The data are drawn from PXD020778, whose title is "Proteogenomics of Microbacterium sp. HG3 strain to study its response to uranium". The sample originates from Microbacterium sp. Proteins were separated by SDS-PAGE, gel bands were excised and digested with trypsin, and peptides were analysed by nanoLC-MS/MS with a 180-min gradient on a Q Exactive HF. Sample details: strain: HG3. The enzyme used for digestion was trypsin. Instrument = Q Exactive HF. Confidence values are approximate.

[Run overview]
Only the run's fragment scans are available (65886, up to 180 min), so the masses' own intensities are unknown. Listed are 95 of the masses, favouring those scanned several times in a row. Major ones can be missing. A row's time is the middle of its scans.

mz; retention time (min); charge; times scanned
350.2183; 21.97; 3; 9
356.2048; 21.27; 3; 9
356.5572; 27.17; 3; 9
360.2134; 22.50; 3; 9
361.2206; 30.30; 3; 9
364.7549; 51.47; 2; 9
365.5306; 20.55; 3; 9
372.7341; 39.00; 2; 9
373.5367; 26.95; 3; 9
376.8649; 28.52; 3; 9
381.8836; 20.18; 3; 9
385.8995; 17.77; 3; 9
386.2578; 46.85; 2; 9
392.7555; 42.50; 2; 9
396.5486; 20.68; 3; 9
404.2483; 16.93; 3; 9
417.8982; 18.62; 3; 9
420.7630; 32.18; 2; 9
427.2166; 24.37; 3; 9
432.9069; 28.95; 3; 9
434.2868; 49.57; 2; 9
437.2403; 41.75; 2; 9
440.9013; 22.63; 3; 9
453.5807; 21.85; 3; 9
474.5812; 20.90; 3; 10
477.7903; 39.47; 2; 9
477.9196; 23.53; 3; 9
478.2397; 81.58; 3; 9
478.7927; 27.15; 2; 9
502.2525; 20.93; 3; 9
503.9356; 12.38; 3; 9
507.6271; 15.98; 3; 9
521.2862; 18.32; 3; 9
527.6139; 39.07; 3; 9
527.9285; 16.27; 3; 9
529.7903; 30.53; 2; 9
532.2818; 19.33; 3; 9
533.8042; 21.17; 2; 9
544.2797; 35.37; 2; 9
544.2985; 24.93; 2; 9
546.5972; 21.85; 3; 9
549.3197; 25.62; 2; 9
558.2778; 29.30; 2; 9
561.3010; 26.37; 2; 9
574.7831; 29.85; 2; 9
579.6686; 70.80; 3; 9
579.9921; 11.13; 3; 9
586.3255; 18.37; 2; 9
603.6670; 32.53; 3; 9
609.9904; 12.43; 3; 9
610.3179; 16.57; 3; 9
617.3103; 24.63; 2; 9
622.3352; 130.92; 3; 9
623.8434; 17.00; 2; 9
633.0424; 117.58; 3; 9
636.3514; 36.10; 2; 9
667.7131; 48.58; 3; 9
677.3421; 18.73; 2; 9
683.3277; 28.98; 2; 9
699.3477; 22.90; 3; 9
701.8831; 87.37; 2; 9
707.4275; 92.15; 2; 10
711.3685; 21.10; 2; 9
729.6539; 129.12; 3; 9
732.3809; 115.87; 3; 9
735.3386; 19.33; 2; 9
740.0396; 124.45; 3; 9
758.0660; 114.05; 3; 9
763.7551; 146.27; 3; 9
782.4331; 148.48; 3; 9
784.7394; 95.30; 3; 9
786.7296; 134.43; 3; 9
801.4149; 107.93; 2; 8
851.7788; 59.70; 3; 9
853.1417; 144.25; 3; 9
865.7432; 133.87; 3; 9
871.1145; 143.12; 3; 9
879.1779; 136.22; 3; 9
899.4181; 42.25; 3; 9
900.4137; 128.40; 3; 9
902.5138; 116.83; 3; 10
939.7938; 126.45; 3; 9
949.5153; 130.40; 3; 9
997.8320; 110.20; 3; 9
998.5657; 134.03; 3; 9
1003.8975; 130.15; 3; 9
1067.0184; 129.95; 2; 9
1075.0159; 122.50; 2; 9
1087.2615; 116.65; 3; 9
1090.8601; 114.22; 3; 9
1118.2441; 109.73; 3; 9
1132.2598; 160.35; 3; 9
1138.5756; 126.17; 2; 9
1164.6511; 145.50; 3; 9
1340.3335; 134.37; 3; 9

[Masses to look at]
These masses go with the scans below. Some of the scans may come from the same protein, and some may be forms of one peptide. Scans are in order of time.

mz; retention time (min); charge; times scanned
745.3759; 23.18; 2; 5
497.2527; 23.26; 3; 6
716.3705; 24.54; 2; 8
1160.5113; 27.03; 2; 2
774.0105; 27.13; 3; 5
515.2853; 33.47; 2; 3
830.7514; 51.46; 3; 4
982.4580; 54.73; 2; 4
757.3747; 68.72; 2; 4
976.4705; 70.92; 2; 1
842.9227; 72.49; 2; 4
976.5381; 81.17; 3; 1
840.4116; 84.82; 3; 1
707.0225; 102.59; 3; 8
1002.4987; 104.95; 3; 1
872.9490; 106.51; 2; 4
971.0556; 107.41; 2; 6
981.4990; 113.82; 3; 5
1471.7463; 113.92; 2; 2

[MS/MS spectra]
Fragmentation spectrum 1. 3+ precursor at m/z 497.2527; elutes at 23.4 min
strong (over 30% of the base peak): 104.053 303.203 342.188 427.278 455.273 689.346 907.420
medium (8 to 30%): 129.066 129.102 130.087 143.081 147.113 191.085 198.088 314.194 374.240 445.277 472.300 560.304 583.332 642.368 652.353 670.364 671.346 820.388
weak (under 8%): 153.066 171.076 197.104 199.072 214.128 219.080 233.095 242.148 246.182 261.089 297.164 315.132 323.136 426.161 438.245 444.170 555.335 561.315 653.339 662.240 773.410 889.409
Likeliest peptide: RGQIQSMEDAAGVK
Confidence: secure, 99%
Peaks accounted for:
  147.113 y1
  246.182 y2
  303.203 y3
  374.240 y4
  445.277 y5
  560.304 y6
  689.346 y7
  820.388 y8
  907.420 y9
  214.128 b2
  342.188 b3
  455.273 b4
  583.332 b5
  670.364 b6
  129.102 y1-H2O
  130.087 y1-NH3
  889.409 y9-H2O
  197.104 b2-NH3
  438.245 b4-NH3
  652.353 b6-H2O
  653.339 b6-NH3
  314.194 a3
  427.278 a4
  555.335 a5
  642.368 a6
  129.066 int AG
  143.081 int AA
  191.085 int SM-CO
  219.080 int SM
  233.095 int ME-CO
  242.148 int QI
  261.089 int ME
  315.132 int DAAG
  104.053 imm(M)

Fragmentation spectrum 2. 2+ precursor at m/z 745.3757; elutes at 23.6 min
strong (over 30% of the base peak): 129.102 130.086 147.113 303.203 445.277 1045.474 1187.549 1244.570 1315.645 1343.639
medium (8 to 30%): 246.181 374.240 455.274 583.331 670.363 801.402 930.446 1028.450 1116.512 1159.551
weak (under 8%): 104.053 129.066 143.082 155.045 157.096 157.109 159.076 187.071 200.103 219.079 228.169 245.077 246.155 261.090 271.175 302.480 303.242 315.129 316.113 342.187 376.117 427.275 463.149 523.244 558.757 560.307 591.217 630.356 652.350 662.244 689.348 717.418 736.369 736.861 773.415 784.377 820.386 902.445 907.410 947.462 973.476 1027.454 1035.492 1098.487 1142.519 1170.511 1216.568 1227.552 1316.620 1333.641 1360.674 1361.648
Same neutral mass as scan 1, at another charge and at about the same time. Recurring here: scan 1's y1, y2, y3, y4, y5, y6, y7 and y8.
Likeliest peptide: RGQIQSMEDAAGVK
Confidence: secure, 99%
Peaks accounted for:
  147.113 y1
  246.181 y2
  303.203 y3
  374.240 y4
  445.277 y5
  560.307 y6
  689.348 y7
  820.386 y8
  1333.641 y13
  342.187 b3
  455.274 b4
  583.331 b5
  670.363 b6
  801.402 b7
  930.446 b8
  1045.474 b9
  523.244 b9²⁺
  1116.512 b10
  558.757 b10²⁺
  1187.549 b11
  1244.570 b12
  1343.639 b13
  129.102 y1-H2O
  130.086 y1-NH3
  228.169 y2-H2O
  1316.620 y13-NH3
  652.350 b6-H2O
  784.377 b7-NH3
  1027.454 b9-H2O
  1028.450 b9-NH3
  1227.552 b12-NH3
  427.275 a4
  1159.551 a11
  1216.568 a12
  1315.645 a13
  736.369 p-H2O²⁺
  736.861 p-NH3²⁺
  129.066 int AG
  143.082 int AA
  157.096 int GV
  159.076 int DA-CO
  187.071 int DA
  200.103 int AAG
  219.079 int SM
  245.077 int ED
  261.090 int ME
  315.129 int DAAG
  316.113 int EDA
  376.117 int MED
  463.149 int SMED
  104.053 imm(M)

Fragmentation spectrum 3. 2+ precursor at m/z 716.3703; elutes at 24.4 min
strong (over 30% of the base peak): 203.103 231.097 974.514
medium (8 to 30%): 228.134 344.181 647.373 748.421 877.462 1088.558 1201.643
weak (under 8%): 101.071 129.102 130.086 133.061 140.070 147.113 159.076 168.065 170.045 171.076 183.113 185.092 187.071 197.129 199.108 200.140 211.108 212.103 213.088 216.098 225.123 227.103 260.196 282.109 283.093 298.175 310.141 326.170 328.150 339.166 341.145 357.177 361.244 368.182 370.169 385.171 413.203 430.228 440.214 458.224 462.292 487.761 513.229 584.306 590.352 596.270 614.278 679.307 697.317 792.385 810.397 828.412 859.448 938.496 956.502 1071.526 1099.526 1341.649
Likeliest peptide: TELNPETGQTTIK
Confidence: secure, 99%
Peaks accounted for:
  147.113 y1
  260.196 y2
  361.244 y3
  462.292 y4
  590.352 y5
  647.373 y6
  748.421 y7
  877.462 y8
  974.514 y9
  487.761 y9²⁺
  1088.558 y10
  1201.643 y11
  231.097 b2
  344.181 b3
  458.224 b4
  129.102 y1-H2O
  130.086 y1-NH3
  859.448 y8-H2O
  430.228 y8-H2O²⁺
  956.502 y9-H2O
  1071.526 y10-NH3
  213.088 b2-H2O
  326.170 b3-H2O
  440.214 b4-H2O
  203.103 a2
  159.076 int TG
  199.108 int PE-CO
  200.140 int LN-CO
  212.103 int NP
  227.103 int PE
  228.134 int LN
  310.141 int PET-H2O
  328.150 int PET
  339.166 int ELN-H2O
  341.145 int NPE
  357.177 int ELN
  385.171 int PETG
  513.229 int PETGQ
  614.278 int PETGQT
  101.071 imm(Q)

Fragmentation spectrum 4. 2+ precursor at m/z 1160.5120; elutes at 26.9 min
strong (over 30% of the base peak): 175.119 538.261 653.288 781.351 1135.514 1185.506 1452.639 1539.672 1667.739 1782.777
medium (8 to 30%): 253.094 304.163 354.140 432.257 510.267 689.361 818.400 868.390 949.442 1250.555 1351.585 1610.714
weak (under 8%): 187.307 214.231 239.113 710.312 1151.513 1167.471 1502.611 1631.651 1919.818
Likeliest peptide: LGETHDGASTTDWMEQEKER
Confidence: secure, 99%
Peaks accounted for:
  175.119 y1
  304.163 y2
  432.257 y3
  689.361 y5
  818.400 y6
  949.442 y7
  1135.514 y8
  1250.555 y9
  1351.585 y10
  1452.639 y11
  1539.672 y12
  1610.714 y13
  1667.739 y14
  1782.777 y15
  1919.818 y16
  538.261 b5
  653.288 b6
  710.312 b7
  781.351 b8
  868.390 b9
  1185.506 b12
  1502.611 b14
  1631.651 b15
  1167.471 b12-H2O
  510.267 a5
  1151.513 p-H2O²⁺
  239.113 int TH
  253.094 int HD
  354.140 int THD

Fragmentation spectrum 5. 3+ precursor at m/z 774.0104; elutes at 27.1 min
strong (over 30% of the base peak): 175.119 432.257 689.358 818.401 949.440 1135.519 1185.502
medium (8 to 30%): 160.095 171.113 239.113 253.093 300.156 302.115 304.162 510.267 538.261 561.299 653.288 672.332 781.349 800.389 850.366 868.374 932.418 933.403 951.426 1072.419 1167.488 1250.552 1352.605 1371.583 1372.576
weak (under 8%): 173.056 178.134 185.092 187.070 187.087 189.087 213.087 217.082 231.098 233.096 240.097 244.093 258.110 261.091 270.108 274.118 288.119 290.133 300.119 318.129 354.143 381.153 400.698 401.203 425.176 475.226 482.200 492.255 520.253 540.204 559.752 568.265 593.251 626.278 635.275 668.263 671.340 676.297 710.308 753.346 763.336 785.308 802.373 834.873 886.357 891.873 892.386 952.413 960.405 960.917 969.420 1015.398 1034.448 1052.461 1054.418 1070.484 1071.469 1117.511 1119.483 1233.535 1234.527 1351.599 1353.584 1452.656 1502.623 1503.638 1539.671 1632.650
The same neutral mass as scan 4, in a different charge state and at about the same time. Shared peaks include that scan's y5, y6, y7, y8, y9, y10, y11 and y12.
Likeliest peptide: LGETHDGASTTDWMEQEKER
Confidence: secure, 99%
Peaks accounted for:
  175.119 y1
  304.162 y2
  432.257 y3
  561.299 y4
  689.358 y5
  818.401 y6
  949.440 y7
  475.226 y7²⁺
  1135.519 y8
  568.265 y8²⁺
  1250.552 y9
  1351.599 y10
  676.297 y10²⁺
  1452.656 y11
  1539.671 y12
  960.405 y16²⁺
  171.113 b2
  300.156 b3
  401.203 b4
  538.261 b5
  653.288 b6
  710.308 b7
  781.349 b8
  868.374 b9
  969.420 b10
  1070.484 b11
  1185.502 b12
  593.251 b12²⁺
  1371.583 b13
  1502.623 b14
  672.332 y5-NH3
  800.389 y6-H2O
  400.698 y6-H2O²⁺
  932.418 y7-NH3
  1117.511 y8-H2O
  559.752 y8-NH3²⁺
  520.253 b5-H2O
  635.275 b6-H2O
  763.336 b8-H2O
  850.366 b9-H2O
  951.426 b10-H2O
  1052.461 b11-H2O
  1167.488 b12-H2O
  510.267 a5
  173.056 int DG
  187.070 int GE
  189.087 int ST
  213.087 int ET-H2O
  217.082 int TD
  231.098 int ET
  233.096 int ME-CO
  239.113 int TH
  240.097 int EQ-H2O
  244.093 int DGA
  253.093 int HD
  258.110 int EQ
  261.091 int ME
  270.108 int GET-H2O
  274.118 int DW-CO
  288.119 int GET
  290.133 int STT
  302.115 int DW
  318.129 int WM
  354.143 int THD
  381.153 int HDGA
  425.176 int GETH
  1352.605 y10 isotope
  1372.576 b13 isotope

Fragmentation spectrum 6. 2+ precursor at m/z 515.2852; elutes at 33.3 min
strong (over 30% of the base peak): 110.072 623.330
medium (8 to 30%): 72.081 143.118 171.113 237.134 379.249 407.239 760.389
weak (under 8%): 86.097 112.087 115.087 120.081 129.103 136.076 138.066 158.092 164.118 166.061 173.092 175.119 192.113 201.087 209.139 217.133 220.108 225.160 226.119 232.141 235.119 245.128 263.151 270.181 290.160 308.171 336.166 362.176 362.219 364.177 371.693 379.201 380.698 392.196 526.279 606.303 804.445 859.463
Likeliest peptide: VAVHPFFGR
Confidence: secure, 99%
Peaks accounted for:
  175.119 y1
  232.141 y2
  526.279 y4
  623.330 y5
  760.389 y6
  380.698 y6²⁺
  859.463 y7
  171.113 b2
  270.181 b3
  407.239 b4
  158.092 y1-NH3
  606.303 y5-NH3
  143.118 a2
  209.139 int VH-CO
  217.133 int PF-CO
  235.119 int HP
  237.134 int VH
  245.128 int PF
  308.171 int AVH
  392.196 int PFF
  72.081 imm(V)
  110.072 imm(H)
  112.087 imm(R-NH3)
  120.081 imm(F)

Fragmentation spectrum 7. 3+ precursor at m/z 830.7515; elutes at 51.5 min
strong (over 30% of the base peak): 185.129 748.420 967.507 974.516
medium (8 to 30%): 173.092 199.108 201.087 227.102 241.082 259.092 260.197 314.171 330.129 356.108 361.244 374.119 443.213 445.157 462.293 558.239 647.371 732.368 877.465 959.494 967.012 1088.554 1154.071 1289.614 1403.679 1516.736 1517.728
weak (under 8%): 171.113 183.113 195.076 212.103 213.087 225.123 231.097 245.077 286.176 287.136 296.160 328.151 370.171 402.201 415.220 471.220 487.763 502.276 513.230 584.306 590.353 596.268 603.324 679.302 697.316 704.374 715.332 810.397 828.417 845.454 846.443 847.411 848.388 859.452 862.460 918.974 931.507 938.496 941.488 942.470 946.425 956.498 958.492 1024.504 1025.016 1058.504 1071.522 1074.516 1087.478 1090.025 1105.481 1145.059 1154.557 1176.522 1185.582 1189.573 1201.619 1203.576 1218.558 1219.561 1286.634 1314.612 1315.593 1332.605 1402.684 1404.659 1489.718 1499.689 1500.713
Relative to scan 3, this peptide measures about 1058.51 Da heavier. Shared peaks include scan 3's y4, y5, y6, y7, y8, y9, y9²⁺ and y10. Moved by the same mass: scan 3's b2 to 1289.614 (b11 here), b3 to 1402.684 (b12 here), b4 to 1516.736 (b13 here).
Likeliest peptide: LAEEDPTFRTELNPETGQTTIK
Confidence: secure, 99%
Peaks accounted for:
  260.197 y2
  361.244 y3
  462.293 y4
  590.353 y5
  647.371 y6
  748.420 y7
  877.465 y8
  974.516 y9
  487.763 y9²⁺
  1088.554 y10
  967.012 y17²⁺
  185.129 b2
  314.171 b3
  443.213 b4
  558.239 b5
  1289.614 b11
  1402.684 b12
  1516.736 b13
  859.452 y8-H2O
  956.498 y9-H2O
  1071.522 y10-NH3
  958.492 y17-NH3²⁺
  1145.059 y20-NH3²⁺
  296.160 b3-H2O
  1499.689 b13-NH3
  286.176 a3
  415.220 a4
  171.113 int PT-CO
  173.092 int AE-CO
  199.108 int PT
  201.087 int AE
  212.103 int NP
  213.087 int DP
  227.102 int PE
  231.097 int TE
  241.082 int EE-H2O
  245.077 int ED
  259.092 int EE
  287.136 int TGQ
  328.151 int PET
  330.129 int AEE
  356.108 int EED-H2O
  374.119 int EED
  445.157 int AEED
  502.276 int PTFR
  513.230 int PETGQ
  603.324 int PTFRT
  732.368 int PTFRTE
  1403.679 b12 isotope
  1517.728 b13 isotope

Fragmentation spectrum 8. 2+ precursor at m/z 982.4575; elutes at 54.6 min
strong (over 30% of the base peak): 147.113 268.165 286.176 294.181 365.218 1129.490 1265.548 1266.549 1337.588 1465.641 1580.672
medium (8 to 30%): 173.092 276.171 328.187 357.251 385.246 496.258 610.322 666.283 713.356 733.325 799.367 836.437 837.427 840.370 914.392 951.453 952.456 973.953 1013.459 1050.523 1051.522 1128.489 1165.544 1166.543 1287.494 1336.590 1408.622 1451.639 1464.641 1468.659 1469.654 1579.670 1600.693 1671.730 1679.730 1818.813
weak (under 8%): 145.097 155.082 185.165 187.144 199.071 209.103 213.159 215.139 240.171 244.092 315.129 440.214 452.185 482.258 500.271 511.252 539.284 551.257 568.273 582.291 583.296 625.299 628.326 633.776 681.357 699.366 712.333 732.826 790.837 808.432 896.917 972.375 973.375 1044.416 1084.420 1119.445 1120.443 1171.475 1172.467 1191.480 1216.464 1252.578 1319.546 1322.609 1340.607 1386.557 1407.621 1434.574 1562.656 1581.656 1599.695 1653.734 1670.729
Likeliest peptide: ATIVDGAAHDVDSSEMAFK
Confidence: secure, 99%
Peaks accounted for:
  147.113 y1
  294.181 y2
  365.218 y3
  496.258 y4
  625.299 y5
  712.333 y6
  799.367 y7
  914.392 y8
  1013.459 y9
  1128.489 y10
  1265.548 y11
  1336.590 y12
  1407.621 y13
  1464.641 y14
  732.826 y14²⁺
  1579.670 y15
  173.092 b2
  286.176 b3
  385.246 b4
  500.271 b5
  628.326 b7
  699.366 b8
  951.453 b10
  1050.523 b11
  1165.544 b12
  1252.578 b13
  1468.659 b15
  1599.695 b16
  1670.729 b17
  276.171 y2-H2O
  1319.546 y12-NH3
  155.082 b2-H2O
  268.165 b3-H2O
  482.258 b5-H2O
  539.284 b6-H2O
  610.322 b7-H2O
  681.357 b8-H2O
  145.097 a2
  357.251 a4
  185.165 int IV-CO
  187.144 int TI-CO
  209.103 int AH
  213.159 int IV
  215.139 int TI
  244.092 int DGA
  315.129 int DGAA
  328.187 int IVD
  952.456 b10 isotope
  1051.522 b11 isotope
  1129.490 y10 isotope
  1166.543 b12 isotope

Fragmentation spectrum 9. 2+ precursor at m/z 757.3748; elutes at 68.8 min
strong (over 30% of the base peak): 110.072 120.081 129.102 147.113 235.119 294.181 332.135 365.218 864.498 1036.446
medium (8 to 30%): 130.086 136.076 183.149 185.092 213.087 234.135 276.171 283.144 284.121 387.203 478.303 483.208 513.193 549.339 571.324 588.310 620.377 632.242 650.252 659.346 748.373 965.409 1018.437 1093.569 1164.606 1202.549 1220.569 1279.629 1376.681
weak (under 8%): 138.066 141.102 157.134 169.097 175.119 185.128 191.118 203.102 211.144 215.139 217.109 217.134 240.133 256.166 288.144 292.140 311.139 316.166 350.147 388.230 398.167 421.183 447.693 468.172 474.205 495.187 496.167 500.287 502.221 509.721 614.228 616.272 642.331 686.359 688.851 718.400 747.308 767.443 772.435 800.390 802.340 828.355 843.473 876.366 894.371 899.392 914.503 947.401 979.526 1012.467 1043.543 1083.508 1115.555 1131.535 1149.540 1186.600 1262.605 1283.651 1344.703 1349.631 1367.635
Likeliest peptide: HPDANDPFAALAFK
Confidence: secure, 99%
Peaks accounted for:
  147.113 y1
  294.181 y2
  365.218 y3
  478.303 y4
  549.339 y5
  620.377 y6
  767.443 y7
  864.498 y8
  979.526 y9
  1093.569 y10
  1164.606 y11
  1279.629 y12
  1376.681 y13
  688.851 y13²⁺
  235.119 b2
  350.147 b3
  421.183 b4
  650.252 b6
  747.308 b7
  894.371 b8
  447.693 b8²⁺
  965.409 b9
  483.208 b9²⁺
  1036.446 b10
  1149.540 b11
  1220.569 b12
  1367.635 b13
  129.102 y1-H2O
  130.086 y1-NH3
  276.171 y2-H2O
  1262.605 y12-NH3
  217.109 b2-H2O
  332.135 b3-H2O
  632.242 b6-H2O
  876.366 b8-H2O
  947.401 b9-H2O
  474.205 b9-H2O²⁺
  1018.437 b10-H2O
  509.721 b10-H2O²⁺
  1202.549 b12-H2O
  1349.631 b13-H2O
  748.373 p-H2O²⁺
  157.134 int AL-CO
  185.092 int PD-CO
  185.128 int AL
  213.087 int PD
  256.166 int AAL
  316.166 int PFA
  387.203 int PFAA
  398.167 int PDAN
  500.287 int PFAAL
  513.193 int PDAND
  571.324 int PFAALA
  110.072 imm(H)
  120.081 imm(F)

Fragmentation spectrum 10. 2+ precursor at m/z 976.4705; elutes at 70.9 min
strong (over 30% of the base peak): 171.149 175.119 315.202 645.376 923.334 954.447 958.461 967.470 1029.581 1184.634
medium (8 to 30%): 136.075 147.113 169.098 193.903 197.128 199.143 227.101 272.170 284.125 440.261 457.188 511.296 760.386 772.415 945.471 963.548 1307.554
Likeliest peptide: TPEEYMGDVIGDLNSRR
Confidence: probable, 90%
Peaks accounted for:
  175.119 y1
  645.376 y5
  1029.581 y9
  457.188 b4
  923.334 b8
  1307.554 b12
  967.470 p-H2O²⁺
  227.101 int PE
  136.075 imm(Y)

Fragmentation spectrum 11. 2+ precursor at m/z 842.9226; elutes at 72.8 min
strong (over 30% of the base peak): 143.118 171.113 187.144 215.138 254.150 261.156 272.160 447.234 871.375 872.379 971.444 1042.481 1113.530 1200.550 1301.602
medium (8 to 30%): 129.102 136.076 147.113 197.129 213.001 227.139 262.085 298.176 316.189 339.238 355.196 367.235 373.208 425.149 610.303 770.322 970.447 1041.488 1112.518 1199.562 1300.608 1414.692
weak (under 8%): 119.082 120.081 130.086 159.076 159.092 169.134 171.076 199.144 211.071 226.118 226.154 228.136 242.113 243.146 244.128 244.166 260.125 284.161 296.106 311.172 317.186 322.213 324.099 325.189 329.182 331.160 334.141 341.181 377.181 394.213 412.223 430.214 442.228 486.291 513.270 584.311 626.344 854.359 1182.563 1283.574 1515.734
Likeliest peptide: GITITSAAVTC[+57.0215]YWNK
Confidence: secure, 99%
Peaks accounted for:
  147.113 y1
  261.156 y2
  447.234 y3
  610.303 y4
  770.322 y5
  871.375 y6
  970.447 y7
  1041.488 y8
  1112.518 y9
  1199.562 y10
  1300.608 y11
  171.113 b2
  272.160 b3
  486.291 b5
  129.102 y1-H2O
  130.086 y1-NH3
  243.146 y2-H2O
  244.128 y2-NH3
  430.214 y3-NH3
  854.359 y6-NH3
  1283.574 y11-NH3
  254.150 b3-H2O
  367.235 b4-H2O
  626.344 b7-H2O
  143.118 a2
  244.166 a3
  159.076 int SA
  187.144 int IT-CO
  197.129 int IT-H2O
  215.138 int IT
  242.113 int TSA-H2O
  260.125 int TSA
  262.085 int TC[+57.0215]
  296.106 int C[+57.0215]Y-CO
  298.176 int TIT-H2O
  316.189 int TIT
  324.099 int C[+57.0215]Y
  329.182 int SAAV
  331.160 int TSAA
  373.208 int ITSA
  425.149 int TC[+57.0215]Y
  136.076 imm(Y)
  159.092 imm(W)
  971.444 y7 isotope

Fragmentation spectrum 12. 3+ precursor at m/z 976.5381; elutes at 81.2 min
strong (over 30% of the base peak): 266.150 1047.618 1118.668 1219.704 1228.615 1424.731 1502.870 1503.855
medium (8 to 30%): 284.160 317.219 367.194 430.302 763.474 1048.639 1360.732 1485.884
Likeliest peptide: IFQM[+15.9949]HANKEIPVPSVTAGNIYAVIGLK picked at isotope +1
Confidence: probable, 90%
Peaks accounted for:
  317.219 y3
  430.302 y4
  763.474 y7
  1047.618 y10
  1118.668 y11
  1219.704 y12
  1502.870 y15
  1228.615 b10
  1424.731 b12
  1360.732 b12-CH4SO
  266.150 int VPS-H2O
  284.160 int VPS

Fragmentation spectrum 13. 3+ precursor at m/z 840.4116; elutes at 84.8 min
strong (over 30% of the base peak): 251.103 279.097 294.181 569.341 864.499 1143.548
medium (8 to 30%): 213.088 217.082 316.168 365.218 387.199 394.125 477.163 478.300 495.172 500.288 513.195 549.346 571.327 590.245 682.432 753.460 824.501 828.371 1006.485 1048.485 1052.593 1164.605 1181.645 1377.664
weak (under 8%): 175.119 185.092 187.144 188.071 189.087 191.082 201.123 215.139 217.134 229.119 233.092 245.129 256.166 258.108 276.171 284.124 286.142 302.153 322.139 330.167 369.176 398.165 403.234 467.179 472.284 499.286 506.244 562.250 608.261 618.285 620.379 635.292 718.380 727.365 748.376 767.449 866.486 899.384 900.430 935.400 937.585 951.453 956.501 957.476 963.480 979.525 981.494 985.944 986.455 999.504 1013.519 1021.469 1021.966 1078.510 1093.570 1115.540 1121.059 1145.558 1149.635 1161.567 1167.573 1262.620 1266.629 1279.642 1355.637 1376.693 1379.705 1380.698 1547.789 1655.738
Relative to scan 9, the neutral mass is about 1005.48 Da heavier. Shared peaks include that scan's y6, y7, y8, y9, y10, y11, y12 and y13. Moved by the same mass, divided by the ion's charge: scan 9's b3 to 1355.637 (b11 here), b6 to 1655.738 (b14 here), b9²⁺ to 985.944 (b17²⁺ here).
Likeliest peptide: DYDTIIERHPDANDPFAALAFK
Confidence: secure, 99%
Peaks accounted for:
  294.181 y2
  365.218 y3
  478.300 y4
  549.346 y5
  620.379 y6
  767.449 y7
  864.499 y8
  979.525 y9
  1093.570 y10
  1164.605 y11
  1279.642 y12
  1376.693 y13
  956.501 y17²⁺
  1121.059 y20²⁺
  279.097 b2
  394.125 b3
  495.172 b4
  608.261 b5
  1006.485 b8
  1143.548 b9
  1355.637 b11
  1655.738 b14
  828.371 b14²⁺
  985.944 b17²⁺
  1021.469 b18²⁺
  276.171 y2-H2O
  1262.620 y12-NH3
  748.376 y14-H2O²⁺
  477.163 b4-H2O
  590.245 b5-H2O
  251.103 a2
  467.179 a4
  185.092 int PD-CO
  187.144 int TI-CO
  189.087 int DT-CO
  213.088 int PD
  215.139 int TI
  217.082 int DT
  217.134 int PF-CO
  245.129 int PF
  256.166 int AAL
  284.124 int PDA
  316.168 int PFA
  330.167 int DTI
  398.165 int PDAN
  403.234 int FAAL
  500.288 int PFAAL
  506.244 int RHPD
  513.195 int PDAND
  571.327 int PFAALA
  986.455 b17²⁺ isotope
  1021.966 b18²⁺ isotope

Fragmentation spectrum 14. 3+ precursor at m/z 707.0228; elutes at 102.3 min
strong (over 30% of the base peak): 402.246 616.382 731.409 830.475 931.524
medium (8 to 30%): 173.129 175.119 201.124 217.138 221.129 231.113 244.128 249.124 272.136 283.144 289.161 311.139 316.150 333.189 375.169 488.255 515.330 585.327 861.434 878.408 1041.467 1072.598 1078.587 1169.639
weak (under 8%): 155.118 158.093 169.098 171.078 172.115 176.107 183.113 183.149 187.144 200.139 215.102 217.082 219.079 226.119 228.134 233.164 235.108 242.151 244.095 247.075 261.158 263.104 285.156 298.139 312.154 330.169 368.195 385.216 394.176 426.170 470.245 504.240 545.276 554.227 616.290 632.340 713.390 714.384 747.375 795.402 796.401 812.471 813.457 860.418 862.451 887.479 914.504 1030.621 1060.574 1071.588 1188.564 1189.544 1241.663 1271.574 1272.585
Likeliest peptide: MDKLGADFYFTVDTIINR
Confidence: secure, 99%
Peaks accounted for:
  175.119 y1
  289.161 y2
  402.246 y3
  515.330 y4
  616.382 y5
  731.409 y6
  830.475 y7
  931.524 y8
  1078.587 y9
  1241.663 y10
  247.075 b2
  375.169 b3
  488.255 b4
  545.276 b5
  878.408 b8
  1041.467 b9
  158.093 y1-NH3
  272.136 y2-NH3
  385.216 y3-NH3
  713.390 y6-H2O
  714.384 y6-NH3
  812.471 y7-H2O
  813.457 y7-NH3
  914.504 y8-NH3
  1060.574 y9-H2O
  470.245 b4-H2O
  1271.574 b11-H2O
  219.079 a2
  173.129 int TV-CO
  183.113 int TV-H2O
  200.139 int IN-CO
  201.124 int TV
  215.102 int VD
  217.082 int DT
  221.129 int FT-CO
  228.134 int IN
  231.113 int FT-H2O
  235.108 int DF-CO
  242.151 int LGA
  244.095 int GAD
  244.128 int DK
  249.124 int FT
  263.104 int DF
  283.144 int FY-CO
  298.139 int TVD-H2O
  311.139 int FY
  312.154 int DTI-H2O
  316.150 int TVD
  330.169 int DTI
  426.170 int DFY
  1272.585 b11-H2O isotope

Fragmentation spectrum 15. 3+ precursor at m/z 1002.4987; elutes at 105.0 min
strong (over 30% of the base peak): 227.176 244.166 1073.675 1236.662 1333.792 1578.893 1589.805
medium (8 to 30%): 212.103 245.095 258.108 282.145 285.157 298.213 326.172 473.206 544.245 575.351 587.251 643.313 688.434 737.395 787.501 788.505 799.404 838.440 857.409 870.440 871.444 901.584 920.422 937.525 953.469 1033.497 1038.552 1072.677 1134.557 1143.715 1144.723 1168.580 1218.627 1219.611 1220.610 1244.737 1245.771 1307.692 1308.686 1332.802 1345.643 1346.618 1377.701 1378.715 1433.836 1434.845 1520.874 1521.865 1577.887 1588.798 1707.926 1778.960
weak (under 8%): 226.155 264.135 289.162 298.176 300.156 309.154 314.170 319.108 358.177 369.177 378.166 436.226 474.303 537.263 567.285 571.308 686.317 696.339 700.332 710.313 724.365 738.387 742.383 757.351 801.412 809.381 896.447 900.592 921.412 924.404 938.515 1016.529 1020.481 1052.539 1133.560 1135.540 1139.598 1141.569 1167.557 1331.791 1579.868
Likeliest peptide: GVQPM[+15.9949]LDAVVDYLPNPLDVGSIEAHDPK
Confidence: probable, 90%
Peaks accounted for:
  244.166 y2
  567.285 y5
  696.339 y6
  896.447 y8
  953.469 y9
  1052.539 y10
  1167.557 y11
  1377.701 y13
  1588.798 y15
  285.157 b3
  757.351 b7
  1141.569 b11
  226.155 y2-H2O
  1589.805 y15 isotope
Apparently also in the isolation window: LLAEGSTSTAATLVITSLVR, 2+, precursor 1002.07. Ions: b2 227.176, b3 298.213, y4 474.303, b6 571.308, y5 575.351, y6 688.434, y7 787.501, y8 900.592, y10 1072.677, y11 1143.715, y13 1331.791

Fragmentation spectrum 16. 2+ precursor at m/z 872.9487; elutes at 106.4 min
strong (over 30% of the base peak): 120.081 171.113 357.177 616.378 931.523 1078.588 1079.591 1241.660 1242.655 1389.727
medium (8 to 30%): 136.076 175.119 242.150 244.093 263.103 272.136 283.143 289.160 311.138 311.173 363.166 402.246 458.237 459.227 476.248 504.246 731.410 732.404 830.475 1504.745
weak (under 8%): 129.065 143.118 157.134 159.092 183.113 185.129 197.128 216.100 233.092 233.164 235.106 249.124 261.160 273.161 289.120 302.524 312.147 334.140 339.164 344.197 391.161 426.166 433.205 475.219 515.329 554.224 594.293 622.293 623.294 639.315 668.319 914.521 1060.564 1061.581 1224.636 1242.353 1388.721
Against scan 14, this peptide measures about 374.16 Da lighter. Recurring here: scan 14's y3, y4, y5, y6, y7, y8, y9 and y10. Shifted by that mass: scan 14's b5 to 171.113 (b2 here), b8 to 504.246 (b5 here).
Likeliest peptide: LGADFYFTVDTIINR
Confidence: secure, 99%
Peaks accounted for:
  175.119 y1
  289.160 y2
  402.246 y3
  515.329 y4
  616.378 y5
  731.410 y6
  830.475 y7
  931.523 y8
  1078.588 y9
  1241.660 y10
  1388.721 y11
  171.113 b2
  242.150 b3
  357.177 b4
  504.246 b5
  272.136 y2-NH3
  1224.636 y10-NH3
  339.164 b4-H2O
  143.118 a2
  476.248 a5
  129.065 int GA
  235.106 int DF-CO
  244.093 int GAD
  249.124 int FT
  263.103 int DF
  283.143 int FY-CO
  311.138 int FY
  334.140 int ADF
  391.161 int GADF
  426.166 int DFY
  120.081 imm(F)
  136.076 imm(Y)

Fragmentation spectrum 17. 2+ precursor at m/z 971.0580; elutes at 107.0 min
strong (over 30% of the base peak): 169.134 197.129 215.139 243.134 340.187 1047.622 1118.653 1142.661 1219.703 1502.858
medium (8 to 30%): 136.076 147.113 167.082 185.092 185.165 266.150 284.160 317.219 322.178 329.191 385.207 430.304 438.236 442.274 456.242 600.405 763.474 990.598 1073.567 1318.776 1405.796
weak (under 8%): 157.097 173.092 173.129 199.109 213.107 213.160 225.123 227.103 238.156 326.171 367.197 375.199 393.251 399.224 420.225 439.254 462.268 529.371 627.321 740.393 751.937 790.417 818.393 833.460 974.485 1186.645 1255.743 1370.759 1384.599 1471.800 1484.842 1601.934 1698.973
Likeliest peptide: EIPVPSVTAGNIYAVIGLK
Confidence: secure, 99%
Peaks accounted for:
  147.113 y1
  317.219 y3
  430.304 y4
  529.371 y5
  600.405 y6
  763.474 y7
  990.598 y9
  1047.622 y10
  1118.653 y11
  1219.703 y12
  1318.776 y13
  1405.796 y14
  1502.858 y15
  751.937 y15²⁺
  1601.934 y16
  1698.973 y17
  243.134 b2
  340.187 b3
  439.254 b4
  1484.842 y15-H2O
  225.123 b2-H2O
  322.178 b3-H2O
  215.139 a2
  157.097 int PS-CO
  167.082 int PS-H2O
  169.134 int PV-CO
  173.092 int TA
  185.092 int PS
  185.165 int VI-CO
  197.129 int PV
  213.160 int VI
  266.150 int VPS-H2O
  284.160 int VPS
  385.207 int PSVT
  456.242 int PSVTA
  136.076 imm(Y)

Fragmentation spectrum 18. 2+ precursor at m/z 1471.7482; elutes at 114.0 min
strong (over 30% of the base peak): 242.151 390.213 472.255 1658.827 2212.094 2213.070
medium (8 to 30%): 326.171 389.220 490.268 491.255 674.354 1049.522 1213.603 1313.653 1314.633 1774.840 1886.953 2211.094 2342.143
Likeliest peptide: IQFTIEPLDLDSEKTYEFVNAVTGGR
Confidence: probable, 90%
Peaks accounted for:
  390.213 y4
  674.354 y7
  1313.653 y12
  2211.094 y20
  242.151 b2
  389.220 b3
  490.268 b4
  472.255 b4-H2O
  326.171 int PLD
  491.255 int FTIE

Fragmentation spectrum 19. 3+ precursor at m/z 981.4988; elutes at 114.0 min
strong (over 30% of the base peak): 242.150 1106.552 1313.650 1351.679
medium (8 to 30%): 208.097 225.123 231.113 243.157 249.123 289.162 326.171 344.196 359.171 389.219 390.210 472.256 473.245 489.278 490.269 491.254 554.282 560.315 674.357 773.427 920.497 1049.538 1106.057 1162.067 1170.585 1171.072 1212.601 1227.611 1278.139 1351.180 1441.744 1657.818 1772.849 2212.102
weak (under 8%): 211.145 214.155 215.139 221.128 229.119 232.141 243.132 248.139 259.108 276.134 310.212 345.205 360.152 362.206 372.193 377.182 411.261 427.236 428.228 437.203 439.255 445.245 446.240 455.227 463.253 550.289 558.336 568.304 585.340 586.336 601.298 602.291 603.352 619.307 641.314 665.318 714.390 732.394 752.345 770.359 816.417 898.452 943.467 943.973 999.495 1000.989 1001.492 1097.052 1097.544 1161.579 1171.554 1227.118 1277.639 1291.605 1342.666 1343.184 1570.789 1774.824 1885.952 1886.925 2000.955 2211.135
The same neutral mass as scan 18, at another charge and at about the same time. The peaks in common include scan 18's b2, b3, b4, y4, y7 and y12.
Likeliest peptide: IQFTIEPLDLDSEKTYEFVNAVTGGR
Confidence: secure, 99%
Peaks accounted for:
  232.141 y2
  289.162 y3
  390.210 y4
  489.278 y5
  560.315 y6
  674.357 y7
  773.427 y8
  920.497 y9
  1049.538 y10
  1212.601 y11
  1313.650 y12
  1441.744 y13
  1570.789 y14
  1657.818 y15
  1772.849 y16
  943.467 y17²⁺
  2000.955 y18
  1000.989 y18²⁺
  1106.057 y20²⁺
  1227.118 y22²⁺
  1277.639 y23²⁺
  1351.180 y24²⁺
  242.150 b2
  389.219 b3
  490.269 b4
  603.352 b5
  732.394 b6
  1227.611 b21²⁺
  1097.052 y20-H2O²⁺
  1097.544 y20-NH3²⁺
  1162.067 y21-NH3²⁺
  1342.666 y24-NH3²⁺
  225.123 b2-NH3
  372.193 b3-NH3
  472.256 b4-H2O
  473.245 b4-NH3
  585.340 b5-H2O
  714.390 b6-H2O
  214.155 a2
  211.145 int PL
  215.139 int TI
  221.128 int FT-CO
  229.119 int LD
  231.113 int FT-H2O
  243.132 int IE
  248.139 int QF-CO
  249.123 int FT
  276.134 int QF
  326.171 int PLD
  344.196 int FTI-H2O
  359.171 int QFT-H2O
  362.206 int FTI
  377.182 int QFT
  439.255 int PLDL
  491.254 int FTIE
  554.282 int PLDLD
  641.314 int PLDLDS
  943.973 y17²⁺ isotope
  1001.492 y18²⁺ isotope
  1106.552 y20²⁺ isotope
  1278.139 y23²⁺ isotope
  1351.679 y24²⁺ isotope

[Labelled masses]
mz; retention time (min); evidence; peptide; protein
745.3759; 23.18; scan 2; RGQIQSMEDAAGVK; fusA
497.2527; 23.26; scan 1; RGQIQSMEDAAGVK; fusA
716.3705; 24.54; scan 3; TELNPETGQTTIK; fusA
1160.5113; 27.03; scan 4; LGETHDGASTTDWMEQEKER; fusA
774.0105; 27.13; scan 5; LGETHDGASTTDWMEQEKER; fusA
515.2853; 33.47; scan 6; VAVHPFFGR; fusA
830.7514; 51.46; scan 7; LAEEDPTFRTELNPETGQTTIK; fusA
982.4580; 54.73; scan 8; ATIVDGAAHDVDSSEMAFK; fusA
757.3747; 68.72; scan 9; HPDANDPFAALAFK; fusA
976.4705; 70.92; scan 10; TPEEYMGDVIGDLNSRR; fusA
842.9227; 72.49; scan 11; GITITSAAVTC[+57.0215]YWNK; fusA
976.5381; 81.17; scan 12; IFQM[+15.9949]HANKEIPVPSVTAGNIYAVIGLK picked at isotope +1; fusA
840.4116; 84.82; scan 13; DYDTIIERHPDANDPFAALAFK; fusA
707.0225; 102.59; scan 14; MDKLGADFYFTVDTIINR; fusA
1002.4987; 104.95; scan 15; GVQPM[+15.9949]LDAVVDYLPNPLDVGSIEAHDPK; fusA
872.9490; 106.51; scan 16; LGADFYFTVDTIINR; fusA
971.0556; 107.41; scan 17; EIPVPSVTAGNIYAVIGLK; fusA
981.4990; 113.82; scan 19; IQFTIEPLDLDSEKTYEFVNAVTGGR; fusA
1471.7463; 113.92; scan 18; IQFTIEPLDLDSEKTYEFVNAVTGGR; fusA

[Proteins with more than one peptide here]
- Scans 1, 2, 3, 4, 5, 6, 7, 8, 9, 10, 11, 12, 13, 14, 15, 16, 17, 18 and 19: 16 peptides of Elongation factor G (fusA, A0A4Y4B0X9, Microbacterium maritypicum). These scans cover residues 42-76, 139-156, 274-332, 363-389, 438-459, 518-543, 575-593 and 622-651 of its 704 residues.